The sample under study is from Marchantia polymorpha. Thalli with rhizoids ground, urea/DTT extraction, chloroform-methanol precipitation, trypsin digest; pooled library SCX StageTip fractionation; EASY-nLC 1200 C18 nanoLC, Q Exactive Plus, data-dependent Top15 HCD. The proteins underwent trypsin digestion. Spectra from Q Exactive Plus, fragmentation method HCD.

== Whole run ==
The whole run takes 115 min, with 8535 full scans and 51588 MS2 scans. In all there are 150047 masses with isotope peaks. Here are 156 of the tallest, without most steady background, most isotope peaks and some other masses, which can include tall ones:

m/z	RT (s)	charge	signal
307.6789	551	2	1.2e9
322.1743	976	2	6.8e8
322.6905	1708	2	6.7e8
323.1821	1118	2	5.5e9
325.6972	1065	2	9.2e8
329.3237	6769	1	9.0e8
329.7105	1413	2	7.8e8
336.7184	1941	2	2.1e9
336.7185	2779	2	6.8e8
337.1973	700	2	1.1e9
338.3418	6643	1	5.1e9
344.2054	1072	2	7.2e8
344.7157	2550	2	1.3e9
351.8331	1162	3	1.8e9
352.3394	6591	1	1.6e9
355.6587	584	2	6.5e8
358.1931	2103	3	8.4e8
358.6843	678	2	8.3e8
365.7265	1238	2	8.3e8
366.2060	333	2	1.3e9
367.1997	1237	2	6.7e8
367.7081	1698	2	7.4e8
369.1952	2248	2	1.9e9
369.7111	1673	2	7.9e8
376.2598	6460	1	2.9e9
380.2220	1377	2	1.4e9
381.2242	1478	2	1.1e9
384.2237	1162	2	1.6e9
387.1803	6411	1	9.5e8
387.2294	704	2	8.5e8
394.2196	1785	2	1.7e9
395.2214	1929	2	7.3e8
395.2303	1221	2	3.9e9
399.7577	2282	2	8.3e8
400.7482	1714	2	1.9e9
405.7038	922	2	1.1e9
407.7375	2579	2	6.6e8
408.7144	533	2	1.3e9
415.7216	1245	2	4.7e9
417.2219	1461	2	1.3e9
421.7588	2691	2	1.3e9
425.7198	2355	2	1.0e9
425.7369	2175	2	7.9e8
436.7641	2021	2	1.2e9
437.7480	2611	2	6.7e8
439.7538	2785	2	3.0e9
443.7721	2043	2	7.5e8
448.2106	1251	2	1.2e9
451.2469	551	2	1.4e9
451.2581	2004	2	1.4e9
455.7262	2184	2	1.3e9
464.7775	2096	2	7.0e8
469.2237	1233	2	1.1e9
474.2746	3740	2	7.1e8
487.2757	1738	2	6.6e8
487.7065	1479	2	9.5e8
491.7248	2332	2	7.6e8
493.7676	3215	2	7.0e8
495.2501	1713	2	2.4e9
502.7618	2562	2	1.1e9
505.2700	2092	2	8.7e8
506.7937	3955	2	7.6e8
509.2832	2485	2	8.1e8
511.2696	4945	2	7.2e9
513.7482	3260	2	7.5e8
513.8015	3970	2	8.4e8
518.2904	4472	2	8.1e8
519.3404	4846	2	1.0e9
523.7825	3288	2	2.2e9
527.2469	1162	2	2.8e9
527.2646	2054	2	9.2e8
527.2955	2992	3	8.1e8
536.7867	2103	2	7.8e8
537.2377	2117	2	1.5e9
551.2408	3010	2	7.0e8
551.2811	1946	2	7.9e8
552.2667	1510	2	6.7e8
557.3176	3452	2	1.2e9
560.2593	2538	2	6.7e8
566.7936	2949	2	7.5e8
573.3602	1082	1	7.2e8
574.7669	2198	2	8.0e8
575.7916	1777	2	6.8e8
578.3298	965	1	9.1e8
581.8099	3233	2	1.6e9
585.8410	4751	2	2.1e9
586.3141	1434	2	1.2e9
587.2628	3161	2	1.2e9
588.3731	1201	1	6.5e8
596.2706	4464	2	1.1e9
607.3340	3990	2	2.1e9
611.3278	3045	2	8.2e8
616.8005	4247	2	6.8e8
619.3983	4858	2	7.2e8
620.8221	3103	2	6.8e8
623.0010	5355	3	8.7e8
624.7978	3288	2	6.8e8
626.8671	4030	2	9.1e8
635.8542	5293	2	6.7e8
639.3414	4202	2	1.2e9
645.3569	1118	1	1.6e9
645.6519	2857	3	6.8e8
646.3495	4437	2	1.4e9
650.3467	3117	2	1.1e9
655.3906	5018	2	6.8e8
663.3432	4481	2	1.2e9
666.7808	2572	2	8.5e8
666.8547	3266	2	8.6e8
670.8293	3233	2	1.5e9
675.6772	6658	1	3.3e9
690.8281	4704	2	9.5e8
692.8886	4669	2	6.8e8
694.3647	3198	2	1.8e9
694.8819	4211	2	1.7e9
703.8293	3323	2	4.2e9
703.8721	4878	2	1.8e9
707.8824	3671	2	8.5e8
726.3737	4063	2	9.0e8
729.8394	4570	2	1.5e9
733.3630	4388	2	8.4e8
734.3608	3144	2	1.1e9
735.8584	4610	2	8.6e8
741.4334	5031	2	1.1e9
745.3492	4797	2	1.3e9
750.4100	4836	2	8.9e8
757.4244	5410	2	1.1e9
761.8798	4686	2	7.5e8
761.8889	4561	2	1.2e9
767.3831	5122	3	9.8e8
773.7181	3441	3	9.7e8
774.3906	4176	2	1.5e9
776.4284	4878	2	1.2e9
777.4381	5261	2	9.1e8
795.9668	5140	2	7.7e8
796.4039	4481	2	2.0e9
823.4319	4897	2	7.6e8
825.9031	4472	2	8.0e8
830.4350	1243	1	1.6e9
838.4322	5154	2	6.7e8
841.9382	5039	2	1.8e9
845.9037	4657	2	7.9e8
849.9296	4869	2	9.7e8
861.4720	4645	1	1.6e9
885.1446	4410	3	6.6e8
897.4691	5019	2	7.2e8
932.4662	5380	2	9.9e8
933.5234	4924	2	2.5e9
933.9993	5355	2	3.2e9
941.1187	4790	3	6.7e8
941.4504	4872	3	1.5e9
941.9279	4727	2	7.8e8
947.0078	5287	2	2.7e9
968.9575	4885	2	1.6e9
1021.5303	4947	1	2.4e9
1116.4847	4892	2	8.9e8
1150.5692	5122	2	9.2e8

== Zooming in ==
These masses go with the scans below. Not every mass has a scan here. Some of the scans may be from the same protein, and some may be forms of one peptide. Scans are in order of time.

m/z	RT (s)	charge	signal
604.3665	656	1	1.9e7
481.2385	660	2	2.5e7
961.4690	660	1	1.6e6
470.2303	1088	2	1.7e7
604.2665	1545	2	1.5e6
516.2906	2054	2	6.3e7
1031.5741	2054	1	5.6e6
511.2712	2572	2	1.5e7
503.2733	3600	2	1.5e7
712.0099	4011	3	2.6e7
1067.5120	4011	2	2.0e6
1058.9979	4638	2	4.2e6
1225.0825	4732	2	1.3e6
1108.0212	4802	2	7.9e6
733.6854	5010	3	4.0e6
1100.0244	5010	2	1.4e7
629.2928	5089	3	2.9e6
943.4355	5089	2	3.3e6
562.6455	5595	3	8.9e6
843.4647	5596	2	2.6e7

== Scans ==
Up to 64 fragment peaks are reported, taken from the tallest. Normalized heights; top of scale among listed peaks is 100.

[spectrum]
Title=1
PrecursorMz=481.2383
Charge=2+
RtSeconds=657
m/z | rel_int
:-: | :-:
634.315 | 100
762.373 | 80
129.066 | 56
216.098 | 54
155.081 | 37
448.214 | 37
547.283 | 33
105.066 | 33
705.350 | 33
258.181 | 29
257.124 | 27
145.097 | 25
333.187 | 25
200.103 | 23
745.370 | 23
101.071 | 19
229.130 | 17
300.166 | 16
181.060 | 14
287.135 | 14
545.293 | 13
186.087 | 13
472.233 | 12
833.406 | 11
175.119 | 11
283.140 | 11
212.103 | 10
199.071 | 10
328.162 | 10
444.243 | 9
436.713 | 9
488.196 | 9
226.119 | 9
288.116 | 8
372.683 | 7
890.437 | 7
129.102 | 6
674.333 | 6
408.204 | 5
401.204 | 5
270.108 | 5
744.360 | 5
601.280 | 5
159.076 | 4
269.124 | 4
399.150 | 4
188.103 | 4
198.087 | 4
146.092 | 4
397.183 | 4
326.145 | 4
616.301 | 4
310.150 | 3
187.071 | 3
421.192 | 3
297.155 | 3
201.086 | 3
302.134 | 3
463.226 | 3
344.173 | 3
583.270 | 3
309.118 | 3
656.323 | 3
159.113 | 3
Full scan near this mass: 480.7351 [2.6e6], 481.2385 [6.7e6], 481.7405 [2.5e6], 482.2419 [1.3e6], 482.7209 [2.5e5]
Best match: AGAGASVDSAR (0.99)
From: 26S proteasome non-ATPase regulatory subunit 2 homolog (Mp_5g07110, A0AAF6BFT4)
Peak labels: a2 at 101.071, b2 at 129.066, int AS at 159.076, y1 at 175.119, int GAG at 186.087, int GAS-H2O at 198.087, b3 at 200.103, int GAS at 216.098, y2-NH3 at 229.130, b4 at 257.124, int AGAS at 287.135, a5 at 300.166, int SVD at 302.134, b5-H2O at 310.150, b5 at 328.162, y3 at 333.187, y7-H2O²⁺ at 344.173, y8-H2O²⁺ at 372.683, b6-H2O at 397.183, y9-H2O²⁺ at 408.204, y10-H2O²⁺ at 436.713, y4 at 448.214, precursor-H2O²⁺ at 472.233, y5 at 547.283, y6-H2O at 616.301, y6 at 634.315, y7 at 705.350, y8-H2O at 744.360, y8 at 762.373, y9 at 833.406, y10 at 890.437

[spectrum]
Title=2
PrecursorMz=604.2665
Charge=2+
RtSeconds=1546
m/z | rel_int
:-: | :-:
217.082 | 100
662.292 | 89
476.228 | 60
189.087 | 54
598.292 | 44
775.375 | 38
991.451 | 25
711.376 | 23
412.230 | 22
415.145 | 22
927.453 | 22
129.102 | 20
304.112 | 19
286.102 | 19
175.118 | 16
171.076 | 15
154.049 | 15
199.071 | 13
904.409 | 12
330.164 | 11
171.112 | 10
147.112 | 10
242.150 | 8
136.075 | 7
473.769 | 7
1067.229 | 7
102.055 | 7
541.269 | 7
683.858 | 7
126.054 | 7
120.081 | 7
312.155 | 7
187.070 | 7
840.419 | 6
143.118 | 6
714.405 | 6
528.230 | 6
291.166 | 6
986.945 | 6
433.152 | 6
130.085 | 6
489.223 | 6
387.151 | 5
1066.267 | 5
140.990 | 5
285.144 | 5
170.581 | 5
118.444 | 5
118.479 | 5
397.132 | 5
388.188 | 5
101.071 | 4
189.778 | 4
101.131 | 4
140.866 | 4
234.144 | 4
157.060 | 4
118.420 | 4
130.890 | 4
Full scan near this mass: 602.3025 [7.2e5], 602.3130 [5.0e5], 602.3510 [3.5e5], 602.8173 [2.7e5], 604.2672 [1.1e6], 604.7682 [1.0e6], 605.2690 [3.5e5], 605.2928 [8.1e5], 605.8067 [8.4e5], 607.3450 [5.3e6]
Best match: SESELGEPM[Oxidation]GR (0.99)
From: 26S proteasome non-ATPase regulatory subunit 2 homolog (Mp_5g07110, A0AAF6BFT4)
Peak labels: imm. E at 102.055, int LG-CO at 143.118, int LG at 171.112, y1 at 175.118, int GE at 187.070, a2 at 189.087, b2-H2O at 199.071, b2 at 217.082, b3-H2O at 286.102, b3 at 304.112, int SEL-H2O at 312.155, int SEL at 330.164, y7²⁺ at 388.188, y4-CH4SO at 412.230, b4-H2O at 415.145, b4 at 433.152, y4 at 476.228, b5-H2O at 528.230, y5-CH4SO at 541.269, y6-CH4SO at 598.292, y6 at 662.292, y7-CH4SO at 711.376, y7 at 775.375, y8-CH4SO at 840.419, y8 at 904.409, y9-CH4SO at 927.453, y9 at 991.451

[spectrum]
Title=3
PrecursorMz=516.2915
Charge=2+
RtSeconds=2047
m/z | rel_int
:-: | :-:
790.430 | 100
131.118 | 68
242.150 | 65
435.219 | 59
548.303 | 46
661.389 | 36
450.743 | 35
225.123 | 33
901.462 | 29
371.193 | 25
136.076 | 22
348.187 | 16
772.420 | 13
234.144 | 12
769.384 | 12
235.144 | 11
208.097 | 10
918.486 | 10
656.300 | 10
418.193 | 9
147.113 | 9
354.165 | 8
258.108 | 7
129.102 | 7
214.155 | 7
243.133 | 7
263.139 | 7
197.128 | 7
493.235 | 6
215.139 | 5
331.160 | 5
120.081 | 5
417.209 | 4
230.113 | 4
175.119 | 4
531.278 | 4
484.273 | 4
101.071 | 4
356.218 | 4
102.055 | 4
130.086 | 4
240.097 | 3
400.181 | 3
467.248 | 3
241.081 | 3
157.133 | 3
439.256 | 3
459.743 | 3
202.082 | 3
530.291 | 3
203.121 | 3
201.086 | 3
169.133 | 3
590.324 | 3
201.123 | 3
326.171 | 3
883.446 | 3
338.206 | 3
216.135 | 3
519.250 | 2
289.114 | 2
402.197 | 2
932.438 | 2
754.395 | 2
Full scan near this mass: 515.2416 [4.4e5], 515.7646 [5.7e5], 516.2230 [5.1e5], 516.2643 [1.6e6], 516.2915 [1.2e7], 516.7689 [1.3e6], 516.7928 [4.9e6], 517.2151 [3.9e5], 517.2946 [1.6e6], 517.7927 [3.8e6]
Best match: LQEIISNSK (0.99)
From: 26S proteasome non-ATPase regulatory subunit 2 homolog (Mp_5g07110, A0AAF6BFT4)
Peak labels: imm. Q at 101.071, imm. E at 102.055, y1-H2O at 129.102, y1-NH3 at 130.086, y1 at 147.113, int IS at 201.123, int SN at 202.082, a2 at 214.155, int EI-CO at 215.139, y2-H2O at 216.135, b2-NH3 at 225.123, int QE-CO at 230.113, y2 at 234.144, int QE-H2O at 240.097, b2 at 242.150, int EI at 243.133, int QE at 258.108, int SNS at 289.114, y3-NH3 at 331.160, int EII-H2O at 338.206, y3 at 348.187, b3-NH3 at 354.165, int EII at 356.218, b3 at 371.193, int ISNS at 402.197, y4-H2O at 417.209, y4-NH3 at 418.193, y4 at 435.219, y8-H2O²⁺ at 450.743, y8²⁺ at 459.743, b4-NH3 at 467.248, b4 at 484.273, y5-H2O at 530.291, y5-NH3 at 531.278, y5 at 548.303, y6 at 661.389, y7-H2O at 772.420, y7 at 790.430, y8-NH3 at 901.462, y8 at 918.486

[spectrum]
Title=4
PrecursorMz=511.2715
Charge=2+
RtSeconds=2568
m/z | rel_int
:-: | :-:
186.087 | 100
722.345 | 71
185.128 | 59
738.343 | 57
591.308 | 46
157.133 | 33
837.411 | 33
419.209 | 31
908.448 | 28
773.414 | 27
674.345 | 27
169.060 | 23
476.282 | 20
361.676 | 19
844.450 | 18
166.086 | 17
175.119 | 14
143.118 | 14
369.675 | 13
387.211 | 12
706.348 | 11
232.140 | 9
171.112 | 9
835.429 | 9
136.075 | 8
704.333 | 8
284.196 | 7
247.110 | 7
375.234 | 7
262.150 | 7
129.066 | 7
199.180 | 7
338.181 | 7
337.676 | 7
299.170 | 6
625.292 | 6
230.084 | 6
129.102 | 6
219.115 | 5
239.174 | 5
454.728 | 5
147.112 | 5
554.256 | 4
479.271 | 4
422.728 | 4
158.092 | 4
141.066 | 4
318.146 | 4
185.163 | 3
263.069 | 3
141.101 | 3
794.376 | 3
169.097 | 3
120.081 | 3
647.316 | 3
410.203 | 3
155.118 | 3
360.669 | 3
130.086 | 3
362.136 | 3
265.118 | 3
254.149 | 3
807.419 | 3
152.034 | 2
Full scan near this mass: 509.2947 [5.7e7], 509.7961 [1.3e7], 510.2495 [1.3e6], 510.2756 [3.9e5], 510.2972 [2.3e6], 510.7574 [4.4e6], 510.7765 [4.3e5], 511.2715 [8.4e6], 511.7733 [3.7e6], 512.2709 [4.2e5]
Best match: IAVM[Oxidation]DTLSR (0.99)
From: 26S proteasome non-ATPase regulatory subunit 2 homolog (Mp_5g07110, A0AAF6BFT4)
Peak labels: int AV-CO at 143.118, a2 at 157.133, y1-NH3 at 158.092, int AV at 171.112, y1 at 175.119, b2 at 185.128, int VM[Oxidation]-CO at 219.115, int VM[Oxidation] at 247.110, y2 at 262.150, int M[Oxidation]D at 263.069, b3 at 284.196, int AVM[Oxidation] at 318.146, y6-CH4SO²⁺ at 337.676, y6-H2O²⁺ at 360.669, int VM[Oxidation]D at 362.136, y6²⁺ at 369.675, y3 at 375.234, y7-CH4SO²⁺ at 387.211, y7-H2O²⁺ at 410.203, y7²⁺ at 419.209, y8-CH4SO²⁺ at 422.728, y8²⁺ at 454.728, y4 at 476.282, precursor-CH4SO²⁺ at 479.271, y5 at 591.308, y6-CH4SO at 674.345, y6 at 738.343, y7-CH4SO at 773.414, y7 at 837.411, y8-CH4SO at 844.450, y8 at 908.448

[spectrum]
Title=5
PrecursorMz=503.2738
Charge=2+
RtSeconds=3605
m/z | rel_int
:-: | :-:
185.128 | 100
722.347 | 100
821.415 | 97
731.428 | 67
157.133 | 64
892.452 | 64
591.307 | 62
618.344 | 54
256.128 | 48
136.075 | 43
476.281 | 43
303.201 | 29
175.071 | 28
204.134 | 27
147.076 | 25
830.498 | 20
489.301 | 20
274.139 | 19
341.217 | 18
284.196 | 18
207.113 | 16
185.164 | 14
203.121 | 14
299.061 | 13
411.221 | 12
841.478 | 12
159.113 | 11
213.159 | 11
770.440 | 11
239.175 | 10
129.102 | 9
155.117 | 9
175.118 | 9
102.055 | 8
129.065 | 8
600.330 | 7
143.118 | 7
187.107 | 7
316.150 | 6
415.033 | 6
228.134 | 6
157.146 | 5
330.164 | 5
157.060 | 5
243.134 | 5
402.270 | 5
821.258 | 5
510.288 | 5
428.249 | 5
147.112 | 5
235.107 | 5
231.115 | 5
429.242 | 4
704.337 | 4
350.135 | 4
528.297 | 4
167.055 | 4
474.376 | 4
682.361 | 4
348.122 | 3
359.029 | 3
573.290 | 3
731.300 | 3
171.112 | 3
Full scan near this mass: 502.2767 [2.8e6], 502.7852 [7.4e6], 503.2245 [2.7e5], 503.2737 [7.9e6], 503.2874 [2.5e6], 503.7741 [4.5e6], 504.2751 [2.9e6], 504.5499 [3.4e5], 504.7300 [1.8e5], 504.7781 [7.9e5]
Relative to scan 4, this peptide measures about 16.00 Da lighter. Recurring here: scan 4's b2, b3, y1, y4 and y5. Moved by the same mass: that scan's y6 to 722.347, y7 to 821.415, y8 to 892.452.
Best match: IAVMDTLSR (0.99)
From: 26S proteasome non-ATPase regulatory subunit 2 homolog (Mp_5g07110, A0AAF6BFT4)
Peak labels: int AV-CO at 143.118, a2 at 157.133, int AV at 171.112, y1 at 175.118, b2 at 185.128, int VM-CO at 203.121, int VM at 231.115, b3 at 284.196, int DTL at 330.164, int MDT at 348.122, y4 at 476.281, y5 at 591.307, y6-H2O at 704.337, y6 at 722.347, y7 at 821.415, y8 at 892.452

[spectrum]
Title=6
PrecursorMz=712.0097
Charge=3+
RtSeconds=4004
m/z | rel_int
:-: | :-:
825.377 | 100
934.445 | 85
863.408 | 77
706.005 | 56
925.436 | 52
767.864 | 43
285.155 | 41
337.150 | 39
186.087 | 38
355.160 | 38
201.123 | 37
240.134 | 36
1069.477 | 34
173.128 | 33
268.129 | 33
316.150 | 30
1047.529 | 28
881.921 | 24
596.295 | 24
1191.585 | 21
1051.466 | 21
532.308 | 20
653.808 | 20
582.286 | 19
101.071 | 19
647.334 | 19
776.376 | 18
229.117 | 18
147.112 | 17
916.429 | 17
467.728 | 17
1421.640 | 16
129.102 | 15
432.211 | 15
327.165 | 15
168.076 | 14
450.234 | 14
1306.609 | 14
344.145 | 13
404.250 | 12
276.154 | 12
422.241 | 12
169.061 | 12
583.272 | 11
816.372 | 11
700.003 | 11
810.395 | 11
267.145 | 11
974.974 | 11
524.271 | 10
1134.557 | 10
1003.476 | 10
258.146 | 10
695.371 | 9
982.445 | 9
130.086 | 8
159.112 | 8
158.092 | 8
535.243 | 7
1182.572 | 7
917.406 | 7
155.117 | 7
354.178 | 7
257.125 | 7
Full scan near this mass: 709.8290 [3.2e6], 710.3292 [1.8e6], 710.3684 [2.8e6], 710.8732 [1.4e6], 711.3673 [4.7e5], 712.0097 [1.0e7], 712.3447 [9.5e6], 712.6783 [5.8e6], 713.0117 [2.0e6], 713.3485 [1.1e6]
Best match: QGVSLDLDDGSLASEDQKEK (0.99)
From: 26S proteasome non-ATPase regulatory subunit 2 homolog (Mp_5g07110, A0AAF6BFT4)
Peak labels: a1 at 101.071, y1-H2O at 129.102, y1-NH3 at 130.086, y1 at 147.112, a2 at 158.092, b2-H2O at 168.076, b2-NH3 at 169.061, int SL-CO at 173.128, b2 at 186.087, int SL at 201.123, int LD at 229.117, y2-H2O at 258.146, b3-H2O at 267.145, b3-NH3 at 268.129, y2 at 276.154, b3 at 285.155, int SLD at 316.150, int DLD at 344.145, b4-H2O at 354.178, b4-NH3 at 355.160, y3 at 404.250, y7²⁺ at 432.211, y8²⁺ at 467.728, y9²⁺ at 524.271, y4 at 532.308, b6-H2O at 582.286, b6-NH3 at 583.272, y11²⁺ at 596.295, y5 at 647.334, y12²⁺ at 653.808, b7-H2O at 695.371, precursor-H2O³⁺ at 706.005, y14²⁺ at 767.864, y6 at 776.376, b8-H2O at 810.395, y15-H2O²⁺ at 816.372, y15²⁺ at 825.377, y7 at 863.408, y16²⁺ at 881.921, y8-H2O at 916.429, y17²⁺ at 925.436, y8 at 934.445, y18²⁺ at 974.974, b10-H2O at 982.445, y19²⁺ at 1003.476, y9 at 1047.529, b11-H2O at 1069.477, y10 at 1134.557, b12-H2O at 1182.572, y11 at 1191.585, y12 at 1306.609, y13 at 1421.640

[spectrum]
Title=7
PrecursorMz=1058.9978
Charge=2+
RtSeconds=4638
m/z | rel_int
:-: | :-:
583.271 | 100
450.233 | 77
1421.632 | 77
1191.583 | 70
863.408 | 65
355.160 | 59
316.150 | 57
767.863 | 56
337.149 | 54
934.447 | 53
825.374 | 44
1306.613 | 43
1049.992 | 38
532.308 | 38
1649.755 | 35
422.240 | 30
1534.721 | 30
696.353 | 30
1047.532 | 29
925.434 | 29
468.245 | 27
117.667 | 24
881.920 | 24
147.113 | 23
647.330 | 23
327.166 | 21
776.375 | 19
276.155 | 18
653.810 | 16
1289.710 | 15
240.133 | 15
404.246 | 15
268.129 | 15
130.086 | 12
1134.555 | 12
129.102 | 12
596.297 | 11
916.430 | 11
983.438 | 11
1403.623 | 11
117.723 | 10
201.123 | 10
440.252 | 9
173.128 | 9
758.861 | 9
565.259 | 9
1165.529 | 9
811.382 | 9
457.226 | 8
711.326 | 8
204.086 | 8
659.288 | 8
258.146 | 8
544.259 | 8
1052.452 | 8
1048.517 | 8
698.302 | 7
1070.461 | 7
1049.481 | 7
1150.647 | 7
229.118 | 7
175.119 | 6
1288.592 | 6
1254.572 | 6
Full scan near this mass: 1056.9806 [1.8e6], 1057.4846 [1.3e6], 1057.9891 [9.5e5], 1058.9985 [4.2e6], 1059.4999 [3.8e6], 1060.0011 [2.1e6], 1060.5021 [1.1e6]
Against scan 6, this peptide measures about 17.03 Da lighter. The peaks in common include scan 6's y11²⁺, y12, y12²⁺, y13, y14²⁺, y15²⁺, y16²⁺ and y17²⁺. Moved by the same mass: scan 6's b3 to 268.129.
Best match: [Gln->pyro-Glu]-QGVSLDLDDGSLASEDQKEK (0.99)
From: 26S proteasome non-ATPase regulatory subunit 2 homolog (Mp_5g07110, A0AAF6BFT4)
Peak labels: y1-H2O at 129.102, y1-NH3 at 130.086, y1 at 147.113, int SL-CO at 173.128, int SL at 201.123, int LD at 229.118, a3 at 240.133, y2-H2O at 258.146, b3 at 268.129, y2 at 276.155, int SLD at 316.150, a4 at 327.166, b4-H2O at 337.149, b4 at 355.160, y3 at 404.246, a5 at 440.252, b5-H2O at 450.233, int LDLD at 457.226, b5 at 468.245, y4 at 532.308, b6-H2O at 565.259, b6 at 583.271, y11²⁺ at 596.297, y5 at 647.330, y12²⁺ at 653.810, b7 at 696.353, y13²⁺ at 711.326, y14-H2O²⁺ at 758.861, y14²⁺ at 767.863, y6 at 776.375, b8 at 811.382, y15²⁺ at 825.374, y7 at 863.408, y16²⁺ at 881.920, y8-H2O at 916.430, y17²⁺ at 925.434, y8 at 934.447, b10 at 983.438, y9 at 1047.532, precursor-H2O²⁺ at 1049.992, b11-H2O at 1052.452, b11 at 1070.461, y10 at 1134.555, b12-H2O at 1165.529, y11 at 1191.583, b13 at 1254.572, y12-H2O at 1288.592, y12 at 1306.613, y13-H2O at 1403.623, y13 at 1421.632, y14 at 1534.721, y15 at 1649.755

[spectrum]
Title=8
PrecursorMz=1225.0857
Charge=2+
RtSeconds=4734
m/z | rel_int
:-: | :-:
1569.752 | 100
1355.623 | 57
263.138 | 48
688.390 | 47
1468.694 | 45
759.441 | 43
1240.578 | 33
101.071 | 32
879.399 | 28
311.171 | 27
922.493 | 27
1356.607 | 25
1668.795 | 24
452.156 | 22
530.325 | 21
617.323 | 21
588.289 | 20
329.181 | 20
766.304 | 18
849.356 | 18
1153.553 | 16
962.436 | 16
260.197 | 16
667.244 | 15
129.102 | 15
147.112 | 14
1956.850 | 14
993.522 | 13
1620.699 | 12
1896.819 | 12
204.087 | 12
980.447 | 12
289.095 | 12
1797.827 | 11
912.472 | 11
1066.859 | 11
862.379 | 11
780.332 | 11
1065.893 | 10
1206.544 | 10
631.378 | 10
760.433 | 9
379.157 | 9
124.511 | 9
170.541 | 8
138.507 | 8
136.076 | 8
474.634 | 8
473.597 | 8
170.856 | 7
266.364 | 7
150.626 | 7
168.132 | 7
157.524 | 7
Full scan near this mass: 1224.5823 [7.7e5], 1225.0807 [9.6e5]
Best match: ISQYC[Carbamidomethyl]QVTLDSC[Carbamidomethyl]AYAGTGNVLK as its M+1 isotope (0.99)
From: 26S proteasome non-ATPase regulatory subunit 2 homolog (Mp_5g07110, A0AAF6BFT4)
Peak labels: imm. Q at 101.071, y1-H2O at 129.102, imm. Y at 136.076, y1 at 147.112, y2 at 260.197, int C[Carbamidomethyl]Q at 289.095, b3-H2O at 311.171, b3 at 329.181, int SQY at 379.157, int QYC[Carbamidomethyl] at 452.156, y5 at 530.325, y6 at 631.378, y7 at 688.390, y8 at 759.441, b6 at 780.332, b7-NH3 at 862.379, b7 at 879.399, y9 at 922.493, b8-H2O at 962.436, b8 at 980.447, y10 at 993.522, y11 at 1153.553, y12 at 1240.578, y13 at 1355.623, y14 at 1468.694, y15 at 1569.752, y16 at 1668.795

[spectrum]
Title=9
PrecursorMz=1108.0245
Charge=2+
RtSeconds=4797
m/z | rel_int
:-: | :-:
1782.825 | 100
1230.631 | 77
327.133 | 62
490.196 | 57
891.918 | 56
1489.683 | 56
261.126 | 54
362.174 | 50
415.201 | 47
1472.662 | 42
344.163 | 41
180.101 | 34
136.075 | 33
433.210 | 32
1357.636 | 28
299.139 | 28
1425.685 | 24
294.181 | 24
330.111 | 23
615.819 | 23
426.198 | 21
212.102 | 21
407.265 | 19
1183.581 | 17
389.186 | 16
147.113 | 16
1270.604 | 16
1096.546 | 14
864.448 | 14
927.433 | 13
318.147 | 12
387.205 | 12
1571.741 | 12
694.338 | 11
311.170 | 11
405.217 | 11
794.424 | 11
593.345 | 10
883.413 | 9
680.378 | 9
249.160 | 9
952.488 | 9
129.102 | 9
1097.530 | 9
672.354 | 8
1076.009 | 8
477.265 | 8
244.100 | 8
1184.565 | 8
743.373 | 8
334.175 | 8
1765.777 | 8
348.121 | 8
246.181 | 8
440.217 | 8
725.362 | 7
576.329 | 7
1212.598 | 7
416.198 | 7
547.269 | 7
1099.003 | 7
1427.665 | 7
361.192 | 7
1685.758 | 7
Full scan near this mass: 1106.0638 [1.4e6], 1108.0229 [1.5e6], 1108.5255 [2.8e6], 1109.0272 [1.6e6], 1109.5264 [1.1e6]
Best match: LM[Oxidation]TAPNVDSSSGSSANSWLFK (0.99)
From: 26S proteasome non-ATPase regulatory subunit 2 homolog (Mp_5g07110, A0AAF6BFT4)
Peak labels: y1-H2O at 129.102, y1 at 147.113, int PN at 212.102, b2 at 261.126, y2 at 294.181, int PNV at 311.170, a3 at 334.175, b3-H2O at 344.163, b3 at 362.174, int SWL at 387.205, a4 at 405.217, y3 at 407.265, b4-H2O at 415.201, int PNVD at 426.198, b4 at 433.210, y4 at 593.345, y5 at 680.378, b7-H2O at 725.362, b7 at 743.373, y6 at 794.424, y17²⁺ at 891.918, y18²⁺ at 927.433, y8 at 952.488, y10 at 1096.546, y11 at 1183.581, y12 at 1270.604, y13 at 1357.636, y14 at 1472.662, y15 at 1571.741, y17 at 1782.825

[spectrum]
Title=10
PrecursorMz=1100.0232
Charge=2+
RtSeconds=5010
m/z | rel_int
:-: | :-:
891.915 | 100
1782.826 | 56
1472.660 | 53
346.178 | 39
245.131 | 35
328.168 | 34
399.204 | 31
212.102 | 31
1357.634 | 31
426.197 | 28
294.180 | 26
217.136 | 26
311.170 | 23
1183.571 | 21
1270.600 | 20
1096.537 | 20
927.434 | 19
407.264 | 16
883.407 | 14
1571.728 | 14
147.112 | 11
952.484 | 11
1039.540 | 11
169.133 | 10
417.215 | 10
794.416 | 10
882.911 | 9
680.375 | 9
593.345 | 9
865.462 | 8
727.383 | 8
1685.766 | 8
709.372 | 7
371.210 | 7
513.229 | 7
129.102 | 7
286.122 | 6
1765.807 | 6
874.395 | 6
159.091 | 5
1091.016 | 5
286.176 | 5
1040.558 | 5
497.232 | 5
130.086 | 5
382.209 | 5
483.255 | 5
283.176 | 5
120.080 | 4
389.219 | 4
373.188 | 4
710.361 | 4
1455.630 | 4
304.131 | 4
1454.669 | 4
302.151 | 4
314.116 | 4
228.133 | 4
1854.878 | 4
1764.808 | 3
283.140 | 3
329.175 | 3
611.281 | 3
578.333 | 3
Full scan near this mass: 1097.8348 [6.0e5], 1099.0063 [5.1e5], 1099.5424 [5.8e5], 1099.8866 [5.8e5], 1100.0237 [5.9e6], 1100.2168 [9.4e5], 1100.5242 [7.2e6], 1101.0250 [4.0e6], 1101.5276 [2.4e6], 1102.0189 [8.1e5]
Relative to scan 9, the neutral mass is about 16.00 Da lighter. Shared peaks include scan 9's y11, y12, y13, y14, y15, y17, y17²⁺ and y18²⁺. Shifted by that mass: scan 9's b2 to 245.131, b3 to 346.178, b4 to 417.215, b7 to 727.383.
Best match: LMTAPNVDSSSGSSANSWLFK (0.99)
From: 26S proteasome non-ATPase regulatory subunit 2 homolog (Mp_5g07110, A0AAF6BFT4)
Peak labels: imm. F at 120.080, y1-H2O at 129.102, y1-NH3 at 130.086, y1 at 147.112, imm. W at 159.091, int PN at 212.102, a2 at 217.136, b2 at 245.131, int APN at 283.140, int MTA-H2O at 286.122, y2 at 294.180, int MTA at 304.131, int PNV at 311.170, b3-H2O at 328.168, b3 at 346.178, int APNV at 382.209, a4 at 389.219, b4-H2O at 399.204, y3 at 407.264, b4 at 417.215, int PNVD at 426.197, int PNVDS at 513.229, y4 at 593.345, b6-NH3 at 611.281, y5 at 680.375, b7-H2O at 709.372, b7 at 727.383, y6 at 794.416, y7 at 865.462, y17-H2O²⁺ at 882.911, y17-NH3²⁺ at 883.407, y17²⁺ at 891.915, y18²⁺ at 927.434, y8 at 952.484, precursor-H2O²⁺ at 1091.016, y10 at 1096.537, y11 at 1183.571, y12 at 1270.600, y13 at 1357.634, y14-NH3 at 1455.630, y14 at 1472.660, y15 at 1571.728, y16 at 1685.766, y17-H2O at 1764.808, y17-NH3 at 1765.807, y17 at 1782.826

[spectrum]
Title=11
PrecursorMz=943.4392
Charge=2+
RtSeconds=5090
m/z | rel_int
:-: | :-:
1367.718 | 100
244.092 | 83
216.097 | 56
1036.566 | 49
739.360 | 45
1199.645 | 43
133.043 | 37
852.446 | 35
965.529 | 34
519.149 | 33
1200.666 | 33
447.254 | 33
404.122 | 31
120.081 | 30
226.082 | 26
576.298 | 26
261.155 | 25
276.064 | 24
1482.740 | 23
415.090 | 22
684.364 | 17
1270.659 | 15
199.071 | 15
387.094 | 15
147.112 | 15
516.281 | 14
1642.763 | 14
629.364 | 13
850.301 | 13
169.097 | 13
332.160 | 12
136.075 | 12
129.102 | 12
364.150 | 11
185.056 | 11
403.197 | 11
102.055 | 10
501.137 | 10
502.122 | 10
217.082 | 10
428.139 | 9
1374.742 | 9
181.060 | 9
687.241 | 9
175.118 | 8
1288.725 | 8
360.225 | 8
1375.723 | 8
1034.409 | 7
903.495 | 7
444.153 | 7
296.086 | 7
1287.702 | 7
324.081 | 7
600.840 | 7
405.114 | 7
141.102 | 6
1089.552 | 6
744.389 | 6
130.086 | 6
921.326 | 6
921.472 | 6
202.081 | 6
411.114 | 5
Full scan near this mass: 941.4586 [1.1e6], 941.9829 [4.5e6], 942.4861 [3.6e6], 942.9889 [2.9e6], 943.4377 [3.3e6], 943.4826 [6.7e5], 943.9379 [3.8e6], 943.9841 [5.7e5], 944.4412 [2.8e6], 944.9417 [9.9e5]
Best match: NEC[Carbamidomethyl]DPAYALLYESVNK (0.99)
From: 26S proteasome non-ATPase regulatory subunit 2 homolog (Mp_5g07110, A0AAF6BFT4)
Peak labels: imm. E at 102.055, y1-H2O at 129.102, y1-NH3 at 130.086, imm. C(cam) at 133.043, imm. Y at 136.075, int PA-CO at 141.102, y1 at 147.112, int PA at 169.097, int ES-H2O at 199.071, a2 at 216.097, int ES at 217.082, b2-H2O at 226.082, b2 at 244.092, y2 at 261.155, int C[Carbamidomethyl]D at 276.064, int PAY at 332.160, y3 at 360.225, b3-NH3 at 387.094, int PAYA at 403.197, b3 at 404.122, int C[Carbamidomethyl]DPA at 444.153, y4 at 447.254, b4-H2O at 501.137, b4-NH3 at 502.122, int PAYAL at 516.281, b4 at 519.149, y5 at 576.298, int PAYALL at 629.364, y12²⁺ at 684.364, b6 at 687.241, y6 at 739.360, b7 at 850.301, y7 at 852.446, y8 at 965.529, y9 at 1036.566, y11 at 1270.659, y12 at 1367.718, y13 at 1482.740, y14 at 1642.763

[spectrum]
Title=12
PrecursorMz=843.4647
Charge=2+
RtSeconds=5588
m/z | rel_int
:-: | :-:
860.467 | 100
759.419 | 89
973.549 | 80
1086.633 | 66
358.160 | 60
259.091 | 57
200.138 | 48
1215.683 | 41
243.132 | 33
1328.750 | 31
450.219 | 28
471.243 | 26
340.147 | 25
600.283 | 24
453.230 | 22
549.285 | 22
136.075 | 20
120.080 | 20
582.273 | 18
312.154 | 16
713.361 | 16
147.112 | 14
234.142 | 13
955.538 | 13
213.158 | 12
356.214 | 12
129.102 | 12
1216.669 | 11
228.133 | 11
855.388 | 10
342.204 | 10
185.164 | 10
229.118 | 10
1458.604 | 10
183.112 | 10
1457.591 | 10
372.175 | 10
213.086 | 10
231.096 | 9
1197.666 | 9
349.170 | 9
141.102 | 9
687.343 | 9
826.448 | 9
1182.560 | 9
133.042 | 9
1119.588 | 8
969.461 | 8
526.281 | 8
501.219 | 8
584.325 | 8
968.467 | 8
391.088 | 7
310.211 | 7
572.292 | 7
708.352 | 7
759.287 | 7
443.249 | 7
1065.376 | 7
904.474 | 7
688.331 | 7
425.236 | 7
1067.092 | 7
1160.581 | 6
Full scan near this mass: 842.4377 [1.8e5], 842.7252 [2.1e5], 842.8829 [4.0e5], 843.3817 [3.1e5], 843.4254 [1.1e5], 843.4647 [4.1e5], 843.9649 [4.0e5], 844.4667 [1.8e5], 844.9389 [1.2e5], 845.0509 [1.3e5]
Best match: EEVLELLTPIVTDSK (0.99)
From: 26S proteasome non-ATPase regulatory subunit 2 homolog (Mp_5g07110, A0AAF6BFT4)
Peak labels: y1-H2O at 129.102, y1 at 147.112, int VL-CO at 185.164, int VL at 213.158, int EV at 229.118, a2 at 231.096, y2 at 234.142, int LE at 243.132, b2 at 259.091, int PIV at 310.211, b3-H2O at 340.147, y3 at 349.170, int LEL at 356.214, b3 at 358.160, a4 at 443.249, y4 at 450.219, b4-H2O at 453.230, b4 at 471.243, int PIVTD at 526.281, y5 at 549.285, a5 at 572.292, b5-H2O at 582.273, b5 at 600.283, b6 at 713.361, y7 at 759.419, b7 at 826.448, y8 at 860.467, y9-H2O at 955.538, y9 at 973.549, y10 at 1086.633, y11-H2O at 1197.666, y11 at 1215.683, y12 at 1328.750
Probable co-eluting peptide: NIC[Carbamidomethyl]DDVLM[Oxidation]DFDALK [z=2] - b2 at 228.133, y6 at 708.352, y7 at 855.388, y8 at 968.467, y10 at 1182.560

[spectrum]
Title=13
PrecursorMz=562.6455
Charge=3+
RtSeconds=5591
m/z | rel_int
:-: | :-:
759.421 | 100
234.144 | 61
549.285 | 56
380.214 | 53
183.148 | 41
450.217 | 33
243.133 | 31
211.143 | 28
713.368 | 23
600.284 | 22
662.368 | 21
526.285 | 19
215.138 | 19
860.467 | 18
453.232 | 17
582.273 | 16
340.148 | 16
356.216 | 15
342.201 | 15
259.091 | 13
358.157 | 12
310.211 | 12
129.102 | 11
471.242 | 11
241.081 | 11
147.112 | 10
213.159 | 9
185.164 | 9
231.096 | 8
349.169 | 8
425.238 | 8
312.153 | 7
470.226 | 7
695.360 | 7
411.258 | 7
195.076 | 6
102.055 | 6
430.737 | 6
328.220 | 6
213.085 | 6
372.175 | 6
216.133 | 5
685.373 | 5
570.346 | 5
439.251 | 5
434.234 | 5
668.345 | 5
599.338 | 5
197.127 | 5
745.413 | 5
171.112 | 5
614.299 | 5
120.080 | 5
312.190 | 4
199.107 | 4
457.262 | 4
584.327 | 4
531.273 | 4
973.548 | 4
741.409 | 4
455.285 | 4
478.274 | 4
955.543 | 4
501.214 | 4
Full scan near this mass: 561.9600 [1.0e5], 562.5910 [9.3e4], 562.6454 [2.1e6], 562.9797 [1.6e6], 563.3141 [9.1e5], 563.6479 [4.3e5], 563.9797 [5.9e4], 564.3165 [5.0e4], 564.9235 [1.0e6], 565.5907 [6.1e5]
The same neutral mass as scan 12, at another charge and at about the same time. Shared peaks include that scan's y1, y2, y3, y4, y5, y7, y8 and y9.
Best match: EEVLELLTPIVTDSK (0.99)
From: 26S proteasome non-ATPase regulatory subunit 2 homolog (Mp_5g07110, A0AAF6BFT4)
Peak labels: a1 at 102.055, y1-H2O at 129.102, y1 at 147.112, int TP-CO at 171.112, int PI-CO at 183.148, int VL-CO at 185.164, int LT-H2O at 197.127, int TP at 199.107, int PI at 211.143, int VL at 213.159, int LT at 215.138, y2-H2O at 216.133, a2 at 231.096, y2 at 234.144, b2-H2O at 241.081, int LE at 243.133, b2 at 259.091, int PIV at 310.211, int LTP at 312.190, int LLT at 328.220, b3-H2O at 340.148, int EVL at 342.201, y3 at 349.169, int LEL at 356.216, b3 at 358.157, y7²⁺ at 380.214, int TPIV at 411.258, y8²⁺ at 430.737, y4 at 450.217, b4-H2O at 453.232, int VLEL at 455.285, int ELLT at 457.262, b4 at 471.242, y9-H2O²⁺ at 478.274, int PIVTD at 526.285, y5-H2O at 531.273, y5 at 549.285, b5-H2O at 582.273, y11-H2O²⁺ at 599.338, b5 at 600.284, y6 at 662.368, a6 at 685.373, b6-H2O at 695.360, b6 at 713.368, y7-H2O at 741.409, y7 at 759.421, y8 at 860.467, y9-H2O at 955.543, y9 at 973.548

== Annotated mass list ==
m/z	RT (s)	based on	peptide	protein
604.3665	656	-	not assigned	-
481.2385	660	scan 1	AGAGASVDSAR	26S proteasome non-ATPase regulatory subunit 2 homolog (A0AAF6BFT4)
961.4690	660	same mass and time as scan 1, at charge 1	AGAGASVDSAR	26S proteasome non-ATPase regulatory subunit 2 homolog (A0AAF6BFT4)
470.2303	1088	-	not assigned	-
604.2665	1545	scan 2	SESELGEPM[Oxidation]GR	26S proteasome non-ATPase regulatory subunit 2 homolog (A0AAF6BFT4)
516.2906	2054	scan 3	LQEIISNSK	26S proteasome non-ATPase regulatory subunit 2 homolog (A0AAF6BFT4)
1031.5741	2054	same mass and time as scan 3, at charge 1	LQEIISNSK	26S proteasome non-ATPase regulatory subunit 2 homolog (A0AAF6BFT4)
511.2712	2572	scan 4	IAVM[Oxidation]DTLSR	26S proteasome non-ATPase regulatory subunit 2 homolog (A0AAF6BFT4)
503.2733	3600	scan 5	IAVMDTLSR	26S proteasome non-ATPase regulatory subunit 2 homolog (A0AAF6BFT4)
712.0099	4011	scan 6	QGVSLDLDDGSLASEDQKEK	26S proteasome non-ATPase regulatory subunit 2 homolog (A0AAF6BFT4)
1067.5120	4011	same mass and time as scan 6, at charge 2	QGVSLDLDDGSLASEDQKEK	26S proteasome non-ATPase regulatory subunit 2 homolog (A0AAF6BFT4)
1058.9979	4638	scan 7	[Gln->pyro-Glu]-QGVSLDLDDGSLASEDQKEK	26S proteasome non-ATPase regulatory subunit 2 homolog (A0AAF6BFT4)
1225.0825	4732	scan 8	ISQYC[Carbamidomethyl]QVTLDSC[Carbamidomethyl]AYAGTGNVLK as its M+1 isotope	26S proteasome non-ATPase regulatory subunit 2 homolog (A0AAF6BFT4)
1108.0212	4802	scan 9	LM[Oxidation]TAPNVDSSSGSSANSWLFK	26S proteasome non-ATPase regulatory subunit 2 homolog (A0AAF6BFT4)
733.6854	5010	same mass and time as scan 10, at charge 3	LMTAPNVDSSSGSSANSWLFK	26S proteasome non-ATPase regulatory subunit 2 homolog (A0AAF6BFT4)
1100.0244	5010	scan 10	LMTAPNVDSSSGSSANSWLFK	26S proteasome non-ATPase regulatory subunit 2 homolog (A0AAF6BFT4)
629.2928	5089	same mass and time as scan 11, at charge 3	NEC[Carbamidomethyl]DPAYALLYESVNK	26S proteasome non-ATPase regulatory subunit 2 homolog (A0AAF6BFT4)
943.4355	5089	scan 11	NEC[Carbamidomethyl]DPAYALLYESVNK	26S proteasome non-ATPase regulatory subunit 2 homolog (A0AAF6BFT4)
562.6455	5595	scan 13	EEVLELLTPIVTDSK	26S proteasome non-ATPase regulatory subunit 2 homolog (A0AAF6BFT4)
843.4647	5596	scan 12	EEVLELLTPIVTDSK	26S proteasome non-ATPase regulatory subunit 2 homolog (A0AAF6BFT4)

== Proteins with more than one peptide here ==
- Scans 1, 2, 3, 4, 5, 6, 7, 8, 9, 10, 11, 12 and 13: 9 peptides of 26S proteasome non-ATPase regulatory subunit 2 homolog (Mp_5g07110, A0AAF6BFT4). These scans cover residues 303-331, 364-374, 395-415, 471-486, 509-523, 560-570, 601-622 and 695-703 of its 904 residues.